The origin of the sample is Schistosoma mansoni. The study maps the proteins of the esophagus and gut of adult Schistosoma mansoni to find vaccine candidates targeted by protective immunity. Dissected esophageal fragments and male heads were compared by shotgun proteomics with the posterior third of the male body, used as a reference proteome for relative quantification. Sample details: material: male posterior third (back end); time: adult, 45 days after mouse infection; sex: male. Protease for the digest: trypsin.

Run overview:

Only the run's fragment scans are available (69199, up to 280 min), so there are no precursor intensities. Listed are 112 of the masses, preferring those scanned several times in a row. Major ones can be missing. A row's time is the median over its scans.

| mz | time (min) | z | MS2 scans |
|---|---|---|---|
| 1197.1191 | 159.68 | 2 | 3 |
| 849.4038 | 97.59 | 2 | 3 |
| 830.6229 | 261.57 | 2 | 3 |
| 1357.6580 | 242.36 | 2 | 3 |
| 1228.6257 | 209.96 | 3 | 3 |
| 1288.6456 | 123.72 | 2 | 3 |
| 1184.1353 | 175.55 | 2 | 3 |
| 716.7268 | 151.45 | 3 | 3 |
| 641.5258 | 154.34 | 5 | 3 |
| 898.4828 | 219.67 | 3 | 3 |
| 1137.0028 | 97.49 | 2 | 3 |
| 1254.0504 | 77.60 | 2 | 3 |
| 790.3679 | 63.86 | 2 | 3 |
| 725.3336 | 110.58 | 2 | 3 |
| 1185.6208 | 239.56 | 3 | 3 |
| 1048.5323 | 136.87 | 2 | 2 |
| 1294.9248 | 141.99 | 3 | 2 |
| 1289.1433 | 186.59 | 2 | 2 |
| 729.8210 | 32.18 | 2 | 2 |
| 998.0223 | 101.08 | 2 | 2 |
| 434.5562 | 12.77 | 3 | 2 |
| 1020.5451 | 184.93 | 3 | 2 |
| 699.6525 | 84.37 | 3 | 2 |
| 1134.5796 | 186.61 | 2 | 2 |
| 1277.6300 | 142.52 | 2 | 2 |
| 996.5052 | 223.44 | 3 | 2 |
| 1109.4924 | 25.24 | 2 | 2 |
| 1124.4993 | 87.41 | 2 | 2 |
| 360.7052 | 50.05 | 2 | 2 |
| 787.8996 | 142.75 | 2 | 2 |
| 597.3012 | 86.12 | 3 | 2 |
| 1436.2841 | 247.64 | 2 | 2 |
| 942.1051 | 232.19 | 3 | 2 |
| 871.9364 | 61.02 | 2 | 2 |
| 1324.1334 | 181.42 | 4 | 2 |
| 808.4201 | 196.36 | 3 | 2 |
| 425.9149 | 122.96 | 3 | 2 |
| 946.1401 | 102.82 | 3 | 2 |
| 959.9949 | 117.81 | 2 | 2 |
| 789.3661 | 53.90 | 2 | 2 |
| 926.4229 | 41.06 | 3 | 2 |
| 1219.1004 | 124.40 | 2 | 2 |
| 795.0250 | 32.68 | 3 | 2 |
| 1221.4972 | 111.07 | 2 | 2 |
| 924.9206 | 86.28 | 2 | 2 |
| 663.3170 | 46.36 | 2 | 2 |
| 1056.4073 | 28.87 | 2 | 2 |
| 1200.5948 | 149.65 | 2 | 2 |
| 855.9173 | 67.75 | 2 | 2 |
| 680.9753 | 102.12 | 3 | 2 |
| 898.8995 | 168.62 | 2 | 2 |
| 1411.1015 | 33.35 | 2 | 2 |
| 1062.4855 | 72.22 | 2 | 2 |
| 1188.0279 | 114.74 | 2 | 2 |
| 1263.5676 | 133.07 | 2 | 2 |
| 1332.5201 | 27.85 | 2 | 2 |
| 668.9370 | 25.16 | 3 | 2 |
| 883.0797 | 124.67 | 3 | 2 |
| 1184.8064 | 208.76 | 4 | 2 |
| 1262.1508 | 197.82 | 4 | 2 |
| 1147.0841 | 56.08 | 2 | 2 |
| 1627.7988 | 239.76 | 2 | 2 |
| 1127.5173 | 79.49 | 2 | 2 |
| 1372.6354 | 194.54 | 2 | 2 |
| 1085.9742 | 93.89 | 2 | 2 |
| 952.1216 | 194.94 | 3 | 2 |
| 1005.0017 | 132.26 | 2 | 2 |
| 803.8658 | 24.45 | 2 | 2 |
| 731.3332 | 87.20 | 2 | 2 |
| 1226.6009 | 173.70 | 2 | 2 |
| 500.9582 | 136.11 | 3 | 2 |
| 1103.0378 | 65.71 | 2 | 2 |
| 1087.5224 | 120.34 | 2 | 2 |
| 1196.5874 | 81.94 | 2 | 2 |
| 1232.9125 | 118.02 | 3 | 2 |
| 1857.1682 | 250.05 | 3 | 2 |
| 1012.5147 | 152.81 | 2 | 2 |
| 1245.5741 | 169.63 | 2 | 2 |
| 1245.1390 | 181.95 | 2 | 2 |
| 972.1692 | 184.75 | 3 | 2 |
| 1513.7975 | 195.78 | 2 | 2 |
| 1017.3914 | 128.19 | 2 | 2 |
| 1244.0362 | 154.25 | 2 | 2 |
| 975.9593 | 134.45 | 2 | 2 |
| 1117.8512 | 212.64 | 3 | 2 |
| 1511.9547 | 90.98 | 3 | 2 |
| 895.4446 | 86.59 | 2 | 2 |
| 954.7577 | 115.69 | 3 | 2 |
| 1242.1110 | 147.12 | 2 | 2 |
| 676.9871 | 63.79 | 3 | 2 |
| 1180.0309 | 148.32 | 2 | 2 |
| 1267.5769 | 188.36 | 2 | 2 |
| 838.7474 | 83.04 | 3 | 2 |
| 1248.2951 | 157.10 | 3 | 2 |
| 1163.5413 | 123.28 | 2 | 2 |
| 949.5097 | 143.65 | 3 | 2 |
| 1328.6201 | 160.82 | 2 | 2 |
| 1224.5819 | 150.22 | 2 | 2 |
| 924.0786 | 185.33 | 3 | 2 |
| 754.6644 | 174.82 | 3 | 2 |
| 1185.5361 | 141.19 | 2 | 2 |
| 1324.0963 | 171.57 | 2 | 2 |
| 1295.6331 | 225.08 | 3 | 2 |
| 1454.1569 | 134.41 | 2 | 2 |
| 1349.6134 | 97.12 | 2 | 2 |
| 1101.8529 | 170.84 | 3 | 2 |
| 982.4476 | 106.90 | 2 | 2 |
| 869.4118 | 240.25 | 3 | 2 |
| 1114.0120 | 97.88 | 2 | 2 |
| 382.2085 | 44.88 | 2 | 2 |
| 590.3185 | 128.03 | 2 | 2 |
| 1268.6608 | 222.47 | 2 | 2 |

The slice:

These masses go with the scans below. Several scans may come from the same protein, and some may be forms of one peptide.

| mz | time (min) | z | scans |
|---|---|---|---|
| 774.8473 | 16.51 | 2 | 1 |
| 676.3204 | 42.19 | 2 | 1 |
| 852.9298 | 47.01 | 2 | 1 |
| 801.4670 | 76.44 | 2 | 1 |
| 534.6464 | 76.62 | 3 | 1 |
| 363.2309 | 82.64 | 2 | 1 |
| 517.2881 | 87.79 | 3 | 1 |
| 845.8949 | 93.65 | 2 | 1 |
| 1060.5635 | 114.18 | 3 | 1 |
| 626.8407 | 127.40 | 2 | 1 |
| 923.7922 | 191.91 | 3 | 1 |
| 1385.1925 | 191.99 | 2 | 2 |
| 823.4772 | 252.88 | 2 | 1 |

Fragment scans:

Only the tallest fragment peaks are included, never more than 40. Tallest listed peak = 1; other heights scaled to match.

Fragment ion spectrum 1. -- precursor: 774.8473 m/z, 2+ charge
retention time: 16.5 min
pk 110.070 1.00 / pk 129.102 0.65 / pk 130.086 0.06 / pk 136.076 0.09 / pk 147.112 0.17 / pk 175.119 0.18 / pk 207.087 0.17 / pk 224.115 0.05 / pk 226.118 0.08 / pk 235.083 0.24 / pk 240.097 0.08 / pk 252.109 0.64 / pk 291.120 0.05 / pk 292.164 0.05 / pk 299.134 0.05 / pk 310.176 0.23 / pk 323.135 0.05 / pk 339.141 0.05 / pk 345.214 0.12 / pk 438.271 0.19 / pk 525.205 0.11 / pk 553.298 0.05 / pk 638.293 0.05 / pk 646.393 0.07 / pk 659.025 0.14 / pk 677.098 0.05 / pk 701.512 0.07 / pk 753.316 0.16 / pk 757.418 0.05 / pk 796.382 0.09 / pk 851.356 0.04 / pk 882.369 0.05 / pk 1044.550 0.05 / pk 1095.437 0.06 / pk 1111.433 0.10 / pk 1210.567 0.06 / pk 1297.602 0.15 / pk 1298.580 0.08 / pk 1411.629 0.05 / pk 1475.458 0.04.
Proposed peptide: HNSADLDENDKYK
Match confidence: 99%
Protein: Pre-mRNA-splicing factor SYF2 (G4VCS4)
Fragment ions: 110.070 -> imm. H, 129.102 -> y1-18, 130.086 -> y1-17, 136.076 -> imm. Y, 147.112 -> y1, 224.115 -> a2, 235.083 -> b2-17, 252.109 -> b2, 292.164 -> y2-18, 310.176 -> y2, 339.141 -> b3, 438.271 -> y3, 525.205 -> b5, 553.298 -> y4, 638.293 -> b6, 753.316 -> b7, 796.382 -> y6, 1111.433 -> b10, 1210.567 -> y10, 1297.602 -> y11, 1411.629 -> y12

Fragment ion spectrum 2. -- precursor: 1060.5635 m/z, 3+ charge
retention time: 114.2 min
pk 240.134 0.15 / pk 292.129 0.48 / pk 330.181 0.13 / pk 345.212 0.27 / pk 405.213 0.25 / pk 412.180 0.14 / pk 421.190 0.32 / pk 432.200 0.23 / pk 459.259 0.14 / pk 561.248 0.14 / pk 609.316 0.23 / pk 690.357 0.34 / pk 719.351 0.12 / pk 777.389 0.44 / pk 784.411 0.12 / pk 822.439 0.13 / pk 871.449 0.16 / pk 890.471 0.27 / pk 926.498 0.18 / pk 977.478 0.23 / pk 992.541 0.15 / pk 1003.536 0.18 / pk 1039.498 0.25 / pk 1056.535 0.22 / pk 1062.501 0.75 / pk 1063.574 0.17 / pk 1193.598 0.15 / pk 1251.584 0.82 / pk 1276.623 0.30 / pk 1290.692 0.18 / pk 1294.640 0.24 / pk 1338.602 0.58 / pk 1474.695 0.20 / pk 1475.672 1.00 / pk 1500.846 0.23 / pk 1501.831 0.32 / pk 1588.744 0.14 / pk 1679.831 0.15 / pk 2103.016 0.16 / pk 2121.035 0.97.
Proposed peptide: GAATEKPSSNLHTIGSQPIVQAGIYSLNPTK
Match confidence: 90%
Protein: Putative wiskott-aldrich syndrome protein (A0A3Q0KIG0)
Fragment ions: 345.212 -> y3, 405.213 -> AGIY internal, 412.180 -> b5-18, 459.259 -> y4, 822.439 -> y7, 992.541 -> y9, 1039.498 -> b11-17, 1056.535 -> b11, 1063.574 -> y10, 1193.598 -> b12, 1276.623 -> b13-18, 1290.692 -> y12, 1294.640 -> b13, 1500.846 -> y14, 1679.831 -> b17
Looks chimeric with: LFC[+57.0215]ILHSPDELHVEPC[+57.0215]R, 2+, precursor 1061.51. Ions: 421.190 -> b3, 432.200 -> y3, 561.248 -> y4, 871.449 -> b7, 1251.584 -> y10, 1475.672 -> y12

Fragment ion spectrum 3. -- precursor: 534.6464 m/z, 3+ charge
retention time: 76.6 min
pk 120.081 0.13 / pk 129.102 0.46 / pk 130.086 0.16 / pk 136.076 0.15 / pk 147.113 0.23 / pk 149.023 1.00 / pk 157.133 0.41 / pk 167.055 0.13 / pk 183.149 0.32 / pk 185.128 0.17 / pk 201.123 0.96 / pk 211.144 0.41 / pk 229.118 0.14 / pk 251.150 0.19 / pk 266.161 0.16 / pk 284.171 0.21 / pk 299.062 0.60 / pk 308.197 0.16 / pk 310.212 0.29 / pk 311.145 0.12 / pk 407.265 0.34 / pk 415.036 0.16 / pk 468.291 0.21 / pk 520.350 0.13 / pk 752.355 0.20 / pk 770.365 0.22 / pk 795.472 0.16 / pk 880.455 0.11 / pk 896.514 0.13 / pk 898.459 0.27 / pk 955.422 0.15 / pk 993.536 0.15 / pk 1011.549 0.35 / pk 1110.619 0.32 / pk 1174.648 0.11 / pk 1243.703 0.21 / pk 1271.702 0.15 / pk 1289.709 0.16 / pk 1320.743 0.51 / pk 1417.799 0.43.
Proposed peptide: LAPPLVIKEDELHK
Match confidence: 99%
Protein: Ornithine aminotransferase (A7UAX6)
Fragment ions: 129.102 -> y1-18, 130.086 -> y1-17, 147.113 -> y1, 157.133 -> a2, 185.128 -> b2, 266.161 -> y2-18, 284.171 -> y2, 308.197 -> PPL internal, 310.212 -> PLV internal, 407.265 -> PPLV internal, 520.350 -> PPLVI internal, 752.355 -> y6-18, 770.365 -> y6, 880.455 -> y7-18, 898.459 -> y7, 993.536 -> y8-18, 1011.549 -> y8, 1110.619 -> y9, 1320.743 -> y11, 1417.799 -> y12

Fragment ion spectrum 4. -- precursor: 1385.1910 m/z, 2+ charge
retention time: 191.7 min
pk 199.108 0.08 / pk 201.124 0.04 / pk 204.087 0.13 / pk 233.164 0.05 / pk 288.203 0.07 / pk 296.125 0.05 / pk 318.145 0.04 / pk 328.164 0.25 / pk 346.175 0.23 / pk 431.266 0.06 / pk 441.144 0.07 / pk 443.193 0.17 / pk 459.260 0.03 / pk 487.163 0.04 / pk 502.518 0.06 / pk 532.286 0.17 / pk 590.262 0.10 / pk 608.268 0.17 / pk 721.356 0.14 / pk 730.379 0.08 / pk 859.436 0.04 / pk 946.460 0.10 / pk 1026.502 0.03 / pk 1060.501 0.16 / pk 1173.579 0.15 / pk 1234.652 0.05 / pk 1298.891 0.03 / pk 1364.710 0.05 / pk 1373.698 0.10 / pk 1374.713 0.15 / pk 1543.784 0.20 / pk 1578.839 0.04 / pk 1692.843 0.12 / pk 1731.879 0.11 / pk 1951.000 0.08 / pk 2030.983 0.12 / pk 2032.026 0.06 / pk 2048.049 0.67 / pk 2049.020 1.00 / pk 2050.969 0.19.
Proposed peptide: FDPTFIPGYSTGLSIINSEQNAELR
Match confidence: 90%
Protein: Pre-mRNA-splicing factor SYF2 (G4VCS4)
Fragment ions: 199.108 -> PT internal, 201.124 -> LS internal, 288.203 -> y2, 318.145 -> PGY internal, 328.164 -> PTF-18 internal, 346.175 -> PTF internal, 443.193 -> b4-18, 459.260 -> PTFI internal, 590.262 -> b5-18, 608.268 -> b5, 721.356 -> b6, 730.379 -> y6, 859.436 -> y7, 946.460 -> y8, 1060.501 -> y9, 1173.579 -> y10, 1373.698 -> y12, 1374.713 -> y12 isotope, 1543.784 -> y14, 1731.879 -> y16, 2030.983 -> y19-18, 2032.026 -> y19-17, 2049.020 -> y19

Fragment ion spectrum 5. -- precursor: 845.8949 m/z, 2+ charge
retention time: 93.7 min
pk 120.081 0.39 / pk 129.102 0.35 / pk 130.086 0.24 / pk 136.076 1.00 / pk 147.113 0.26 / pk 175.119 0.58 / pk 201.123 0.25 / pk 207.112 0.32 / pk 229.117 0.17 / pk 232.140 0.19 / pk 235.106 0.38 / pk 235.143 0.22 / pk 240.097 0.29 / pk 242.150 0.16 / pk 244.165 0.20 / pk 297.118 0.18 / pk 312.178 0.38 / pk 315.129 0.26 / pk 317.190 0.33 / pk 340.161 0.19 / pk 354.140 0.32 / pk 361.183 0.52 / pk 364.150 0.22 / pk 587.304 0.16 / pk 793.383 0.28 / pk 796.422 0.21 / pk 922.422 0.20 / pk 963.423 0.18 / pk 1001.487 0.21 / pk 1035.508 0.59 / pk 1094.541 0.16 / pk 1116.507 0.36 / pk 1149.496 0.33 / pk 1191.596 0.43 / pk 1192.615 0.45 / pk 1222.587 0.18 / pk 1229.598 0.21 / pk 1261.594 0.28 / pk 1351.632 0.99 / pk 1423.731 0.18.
Proposed peptide: TTHC[+57.0215]GVLEFVADEGR
Match confidence: 99%
Protein: Putative ubiquitin fusion degradaton protein (A0A3Q0KUV5)
Fragment ions: 120.081 -> imm. F, 175.119 -> y1, 232.140 -> y2, 340.161 -> b3, 361.183 -> y3, 793.383 -> y7, 922.422 -> y8, 1035.508 -> y9, 1191.596 -> y11, 1351.632 -> y12

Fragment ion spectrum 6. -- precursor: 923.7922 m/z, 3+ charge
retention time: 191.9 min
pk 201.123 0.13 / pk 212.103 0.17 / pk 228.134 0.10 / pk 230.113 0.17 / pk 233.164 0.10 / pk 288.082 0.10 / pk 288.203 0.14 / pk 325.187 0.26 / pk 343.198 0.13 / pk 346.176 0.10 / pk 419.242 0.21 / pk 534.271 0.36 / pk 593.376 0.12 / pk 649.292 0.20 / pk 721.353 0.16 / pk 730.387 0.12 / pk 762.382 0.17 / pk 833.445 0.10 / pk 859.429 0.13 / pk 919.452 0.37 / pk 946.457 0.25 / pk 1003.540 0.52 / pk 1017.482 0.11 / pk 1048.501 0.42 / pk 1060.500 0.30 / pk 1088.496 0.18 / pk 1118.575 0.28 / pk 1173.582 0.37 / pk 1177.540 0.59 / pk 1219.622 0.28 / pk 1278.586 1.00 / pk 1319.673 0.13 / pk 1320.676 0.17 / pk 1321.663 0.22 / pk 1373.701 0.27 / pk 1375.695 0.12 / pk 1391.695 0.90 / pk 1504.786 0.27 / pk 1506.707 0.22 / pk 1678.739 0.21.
Same neutral mass as scan 4, in a different charge state and at about the same time. Shared peaks include that scan's b6, y2, y6, y7, y8, y9, y10 and y12.
Proposed peptide: FDPTFIPGYSTGLSIINSEQNAELR
Match confidence: 90%
Protein: Pre-mRNA-splicing factor SYF2 (G4VCS4)
Fragment ions: 288.203 -> y2, 721.353 -> b6, 730.387 -> y6, 859.429 -> y7, 946.457 -> y8, 1060.500 -> y9, 1173.582 -> y10, 1373.701 -> y12

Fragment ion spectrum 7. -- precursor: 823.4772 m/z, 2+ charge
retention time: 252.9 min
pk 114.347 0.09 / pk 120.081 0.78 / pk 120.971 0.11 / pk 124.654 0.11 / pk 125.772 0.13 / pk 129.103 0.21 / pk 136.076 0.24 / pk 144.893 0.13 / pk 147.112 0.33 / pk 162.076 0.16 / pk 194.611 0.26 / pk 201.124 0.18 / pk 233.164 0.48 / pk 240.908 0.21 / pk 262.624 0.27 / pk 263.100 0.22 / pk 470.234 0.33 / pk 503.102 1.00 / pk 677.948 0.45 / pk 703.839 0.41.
Proposed peptide: unknown

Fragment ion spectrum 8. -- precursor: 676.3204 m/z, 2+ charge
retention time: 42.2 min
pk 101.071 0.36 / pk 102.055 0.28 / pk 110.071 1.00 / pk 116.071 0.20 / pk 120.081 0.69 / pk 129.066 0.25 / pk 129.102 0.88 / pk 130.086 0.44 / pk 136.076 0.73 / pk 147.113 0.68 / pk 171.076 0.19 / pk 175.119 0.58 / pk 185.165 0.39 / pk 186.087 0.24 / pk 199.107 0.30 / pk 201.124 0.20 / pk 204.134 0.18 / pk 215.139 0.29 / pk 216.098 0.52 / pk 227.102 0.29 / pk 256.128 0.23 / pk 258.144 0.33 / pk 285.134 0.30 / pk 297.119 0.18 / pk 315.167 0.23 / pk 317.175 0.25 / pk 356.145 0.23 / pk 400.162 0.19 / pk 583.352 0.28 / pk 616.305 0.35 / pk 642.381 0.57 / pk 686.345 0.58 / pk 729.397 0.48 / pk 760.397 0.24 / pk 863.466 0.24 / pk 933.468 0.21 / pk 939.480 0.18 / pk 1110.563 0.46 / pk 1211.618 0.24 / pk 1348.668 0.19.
Proposed peptide: TDNEYSPPTTVK
Match confidence: 60%
Protein: Immediate early response 3-interacting protein 1 (c6528_g1_i1, A0A146MHN9), if the peptide is right
Fragment ions: 102.055 -> imm. E, 129.102 -> y1-18, 130.086 -> y1-17, 136.076 -> imm. Y, 147.113 -> y1, 642.381 -> y6

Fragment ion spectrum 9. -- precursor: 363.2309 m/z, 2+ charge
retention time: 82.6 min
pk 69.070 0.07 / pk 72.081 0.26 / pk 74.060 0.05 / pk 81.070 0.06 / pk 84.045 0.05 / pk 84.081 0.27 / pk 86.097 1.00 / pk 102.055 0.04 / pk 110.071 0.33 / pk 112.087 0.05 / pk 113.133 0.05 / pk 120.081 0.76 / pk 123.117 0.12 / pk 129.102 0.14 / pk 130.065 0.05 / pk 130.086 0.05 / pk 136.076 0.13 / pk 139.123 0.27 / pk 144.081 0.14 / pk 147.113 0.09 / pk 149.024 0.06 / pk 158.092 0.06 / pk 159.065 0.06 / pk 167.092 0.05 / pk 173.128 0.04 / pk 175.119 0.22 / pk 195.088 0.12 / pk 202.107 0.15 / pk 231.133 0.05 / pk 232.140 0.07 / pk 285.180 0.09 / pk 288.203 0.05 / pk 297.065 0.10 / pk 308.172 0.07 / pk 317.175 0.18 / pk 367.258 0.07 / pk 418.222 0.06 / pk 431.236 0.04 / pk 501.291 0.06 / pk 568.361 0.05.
Proposed peptide: VATLPPK
Match confidence: 60%
Protein: SH2 domain-containing protein (A0A5K4FAP3), if the peptide is right
Fragment ions: 72.081 -> imm. V, 74.060 -> imm. T, 84.081 -> imm. K-17, 86.097 -> imm. L/I, 129.102 -> y1-18, 130.086 -> y1-17, 147.113 -> y1

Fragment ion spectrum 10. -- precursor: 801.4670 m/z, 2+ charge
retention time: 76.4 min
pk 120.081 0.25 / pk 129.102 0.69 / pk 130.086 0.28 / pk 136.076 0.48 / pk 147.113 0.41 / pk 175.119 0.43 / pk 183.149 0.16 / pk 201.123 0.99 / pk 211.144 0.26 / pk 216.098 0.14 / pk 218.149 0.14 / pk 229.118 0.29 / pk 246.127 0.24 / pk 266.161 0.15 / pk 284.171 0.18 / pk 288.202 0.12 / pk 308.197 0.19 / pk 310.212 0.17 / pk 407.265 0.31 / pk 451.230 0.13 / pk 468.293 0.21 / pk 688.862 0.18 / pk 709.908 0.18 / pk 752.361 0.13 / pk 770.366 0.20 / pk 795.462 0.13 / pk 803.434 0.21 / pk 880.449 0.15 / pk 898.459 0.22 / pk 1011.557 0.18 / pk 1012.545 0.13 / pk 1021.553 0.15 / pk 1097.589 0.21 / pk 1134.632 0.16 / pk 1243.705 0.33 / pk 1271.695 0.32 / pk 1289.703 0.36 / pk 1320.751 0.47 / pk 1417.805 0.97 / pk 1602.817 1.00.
The same neutral mass as scan 3, in a different charge state and at about the same time. The peaks in common include scan 3's y1, y2, y6, y7, y11 and y12.
Proposed peptide: LAPPLVIKEDELHK
Match confidence: 99%
Protein: Ornithine aminotransferase (A7UAX6)
Fragment ions: 129.102 -> y1-18, 130.086 -> y1-17, 147.113 -> y1, 266.161 -> y2-18, 284.171 -> y2, 308.197 -> PPL internal, 310.212 -> PLV internal, 407.265 -> PPLV internal, 752.361 -> y6-18, 770.366 -> y6, 880.449 -> y7-18, 898.459 -> y7, 1320.751 -> y11, 1417.805 -> y12

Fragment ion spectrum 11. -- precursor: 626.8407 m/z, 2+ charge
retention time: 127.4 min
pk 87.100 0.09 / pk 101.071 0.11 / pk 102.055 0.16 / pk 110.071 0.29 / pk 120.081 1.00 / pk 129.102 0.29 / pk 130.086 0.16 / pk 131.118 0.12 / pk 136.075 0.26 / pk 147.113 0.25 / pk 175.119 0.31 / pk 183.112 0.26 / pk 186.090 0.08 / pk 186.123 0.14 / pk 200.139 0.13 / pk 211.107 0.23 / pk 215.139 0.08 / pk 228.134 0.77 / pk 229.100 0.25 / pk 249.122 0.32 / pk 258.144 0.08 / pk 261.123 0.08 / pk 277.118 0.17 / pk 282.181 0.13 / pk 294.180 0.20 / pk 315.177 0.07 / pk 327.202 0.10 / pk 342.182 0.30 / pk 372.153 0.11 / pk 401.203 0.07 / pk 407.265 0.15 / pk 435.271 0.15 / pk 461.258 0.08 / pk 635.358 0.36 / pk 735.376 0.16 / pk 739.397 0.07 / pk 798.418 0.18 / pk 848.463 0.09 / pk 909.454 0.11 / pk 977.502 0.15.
Proposed peptide: LNVQYPMLFK
Match confidence: 99%
Protein: Putative ubiquitin fusion degradaton protein (A0A3Q0KUV5)
Fragment ions: 101.071 -> imm. Q, 120.081 -> imm. F, 129.102 -> y1-18, 130.086 -> y1-17, 136.075 -> imm. Y, 147.113 -> y1, 200.139 -> a2, 211.107 -> b2-17, 228.134 -> b2, 229.100 -> PM internal, 261.123 -> YP internal, 294.180 -> y2, 327.202 -> b3, 342.182 -> PML internal, 407.265 -> y3, 635.358 -> y5, 798.418 -> y6, 909.454 -> y7-17
Looks chimeric with: FEELNADLFR, 2+, precursor 627.31. Ions: 175.119 -> y1, 277.118 -> b2, 435.271 -> y3, 735.376 -> y6, 848.463 -> y7, 977.502 -> y8

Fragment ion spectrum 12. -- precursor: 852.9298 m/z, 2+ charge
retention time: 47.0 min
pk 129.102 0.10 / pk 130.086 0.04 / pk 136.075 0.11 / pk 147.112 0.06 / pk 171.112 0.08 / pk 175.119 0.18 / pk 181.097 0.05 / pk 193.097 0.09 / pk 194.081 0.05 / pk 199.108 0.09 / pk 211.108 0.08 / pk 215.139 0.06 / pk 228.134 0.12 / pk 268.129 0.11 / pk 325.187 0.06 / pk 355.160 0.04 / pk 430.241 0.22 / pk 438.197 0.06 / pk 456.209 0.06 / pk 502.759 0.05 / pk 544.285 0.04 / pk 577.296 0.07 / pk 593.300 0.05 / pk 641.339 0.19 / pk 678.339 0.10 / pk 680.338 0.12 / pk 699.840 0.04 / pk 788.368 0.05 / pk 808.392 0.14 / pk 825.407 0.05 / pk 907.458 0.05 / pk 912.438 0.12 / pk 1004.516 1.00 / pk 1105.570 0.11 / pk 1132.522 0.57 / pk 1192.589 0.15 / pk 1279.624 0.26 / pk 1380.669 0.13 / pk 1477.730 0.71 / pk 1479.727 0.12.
Proposed peptide: VQPTSSTPVQSYPASR
Match confidence: 99%
Protein: SH2 domain-containing protein (A0A5K4FAP3)
Fragment ions: 136.075 -> imm. Y, 171.112 -> PT-28 internal, 175.119 -> y1, 181.097 -> PT-18 internal, 199.108 -> PT internal, 211.108 -> b2-17, 228.134 -> b2, 325.187 -> b3, 430.241 -> y4, 502.759 -> y9^2, 544.285 -> y10-18^2, 593.300 -> y5, 680.338 -> y6, 808.392 -> y7, 907.458 -> y8, 1004.516 -> y9, 1105.570 -> y10, 1192.589 -> y11, 1279.624 -> y12, 1380.669 -> y13, 1477.730 -> y14

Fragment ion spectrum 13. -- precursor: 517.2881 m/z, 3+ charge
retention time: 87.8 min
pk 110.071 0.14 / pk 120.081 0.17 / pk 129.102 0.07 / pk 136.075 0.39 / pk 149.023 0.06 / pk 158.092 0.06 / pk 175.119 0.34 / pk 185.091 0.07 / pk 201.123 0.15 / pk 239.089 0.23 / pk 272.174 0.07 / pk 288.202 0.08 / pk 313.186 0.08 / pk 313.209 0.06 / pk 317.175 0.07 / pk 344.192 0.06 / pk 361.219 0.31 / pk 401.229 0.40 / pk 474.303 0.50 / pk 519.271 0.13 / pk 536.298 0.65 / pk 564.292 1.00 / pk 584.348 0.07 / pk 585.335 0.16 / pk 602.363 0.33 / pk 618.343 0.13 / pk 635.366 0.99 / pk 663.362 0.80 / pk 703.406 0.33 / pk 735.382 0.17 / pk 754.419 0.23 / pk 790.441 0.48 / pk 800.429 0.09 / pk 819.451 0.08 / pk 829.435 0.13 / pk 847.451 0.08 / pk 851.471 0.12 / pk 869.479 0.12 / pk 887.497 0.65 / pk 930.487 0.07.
Proposed peptide: RPFYVPSTQLSVR
Match confidence: 99%
Protein: Pre-mRNA-splicing factor SYF2 (G4VCS4)
Fragment ions: 120.081 -> imm. F, 136.075 -> imm. Y, 158.092 -> y1-17, 175.119 -> y1, 185.091 -> PS internal, 201.123 -> LS internal, 344.192 -> y3-17, 361.219 -> y3, 401.229 -> b3, 474.303 -> y4, 536.298 -> a4, 564.292 -> b4, 584.348 -> y5-18, 585.335 -> y5-17, 602.363 -> y5, 635.366 -> a5, 663.362 -> b5, 703.406 -> y6, 790.441 -> y7, 819.451 -> a7, 829.435 -> b7-18, 847.451 -> b7, 869.479 -> y8-18, 887.497 -> y8, 930.487 -> b8-18

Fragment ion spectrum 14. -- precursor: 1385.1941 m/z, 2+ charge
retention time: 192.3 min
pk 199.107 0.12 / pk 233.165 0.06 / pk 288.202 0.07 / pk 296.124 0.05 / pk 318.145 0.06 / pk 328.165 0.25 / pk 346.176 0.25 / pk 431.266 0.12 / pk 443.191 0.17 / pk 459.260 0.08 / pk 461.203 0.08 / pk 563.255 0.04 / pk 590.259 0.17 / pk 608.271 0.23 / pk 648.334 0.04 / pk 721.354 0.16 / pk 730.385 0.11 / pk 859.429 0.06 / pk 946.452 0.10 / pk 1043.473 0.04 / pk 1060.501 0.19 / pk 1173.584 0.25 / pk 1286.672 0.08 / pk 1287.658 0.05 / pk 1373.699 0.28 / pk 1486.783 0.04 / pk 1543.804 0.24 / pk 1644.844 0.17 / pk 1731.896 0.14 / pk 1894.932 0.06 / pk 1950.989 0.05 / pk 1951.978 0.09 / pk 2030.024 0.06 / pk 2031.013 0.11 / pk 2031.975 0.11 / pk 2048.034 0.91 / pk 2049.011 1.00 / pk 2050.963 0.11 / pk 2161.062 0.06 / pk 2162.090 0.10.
Same precursor as scan 4. Recurring here: that scan's y7, y8, y9, y10, y12, y14, y16 and y19.
Proposed peptide: FDPTFIPGYSTGLSIINSEQNAELR
Match confidence: 99%
Protein: Pre-mRNA-splicing factor SYF2 (G4VCS4)
Fragment ions: 199.107 -> PT internal, 288.202 -> y2, 318.145 -> PGY internal, 328.165 -> PTF-18 internal, 346.176 -> PTF internal, 443.191 -> b4-18, 459.260 -> PTFI internal, 461.203 -> b4, 590.259 -> b5-18, 608.271 -> b5, 721.354 -> b6, 730.385 -> y6, 859.429 -> y7, 946.452 -> y8, 1043.473 -> y9-17, 1060.501 -> y9, 1173.584 -> y10, 1286.672 -> y11, 1373.699 -> y12, 1486.783 -> y13, 1543.804 -> y14, 1644.844 -> y15, 1731.896 -> y16, 1894.932 -> y17, 1951.978 -> y18, 2031.013 -> y19-18, 2031.975 -> y19-17, 2049.011 -> y19, 2162.090 -> y20

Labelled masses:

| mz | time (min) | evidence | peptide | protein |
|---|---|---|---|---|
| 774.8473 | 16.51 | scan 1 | HNSADLDENDKYK | Pre-mRNA-splicing factor SYF2 (G4VCS4) |
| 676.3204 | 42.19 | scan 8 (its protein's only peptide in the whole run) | TDNEYSPPTTVK (uncertain) | Immediate early response 3-interacting protein 1 (A0A146MHN9), if the peptide is right (rests on one peptide) |
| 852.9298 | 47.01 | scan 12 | VQPTSSTPVQSYPASR | SH2 domain-containing protein (A0A5K4FAP3) |
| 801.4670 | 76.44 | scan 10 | LAPPLVIKEDELHK | Ornithine aminotransferase (A7UAX6) |
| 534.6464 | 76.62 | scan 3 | LAPPLVIKEDELHK | Ornithine aminotransferase (A7UAX6) |
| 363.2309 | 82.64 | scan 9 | VATLPPK (uncertain) | SH2 domain-containing protein (A0A5K4FAP3), if the peptide is right |
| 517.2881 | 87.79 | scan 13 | RPFYVPSTQLSVR | Pre-mRNA-splicing factor SYF2 (G4VCS4) |
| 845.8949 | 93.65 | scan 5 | TTHC[+57.0215]GVLEFVADEGR | Putative ubiquitin fusion degradaton protein (A0A3Q0KUV5) |
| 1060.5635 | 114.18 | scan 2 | GAATEKPSSNLHTIGSQPIVQAGIYSLNPTK | Putative wiskott-aldrich syndrome protein (A0A3Q0KIG0) |
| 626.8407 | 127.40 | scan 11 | LNVQYPMLFK | Putative ubiquitin fusion degradaton protein (A0A3Q0KUV5) |
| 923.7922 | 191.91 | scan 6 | FDPTFIPGYSTGLSIINSEQNAELR | Pre-mRNA-splicing factor SYF2 (G4VCS4) |
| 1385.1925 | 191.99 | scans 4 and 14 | FDPTFIPGYSTGLSIINSEQNAELR | Pre-mRNA-splicing factor SYF2 (G4VCS4) |
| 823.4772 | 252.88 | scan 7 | unlabelled | - |

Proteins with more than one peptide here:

- Scans 1, 4, 6, 13 and 14: 3 peptides of Pre-mRNA-splicing factor SYF2 (G4VCS4). These scans cover residues 101-113, 211-223 and 258-282 of its 296 residues.
- Scans 5 and 11: 2 peptides of Putative ubiquitin fusion degradaton protein (A0A3Q0KUV5). These scans cover residues 52-61 and 70-84 of its 304 residues.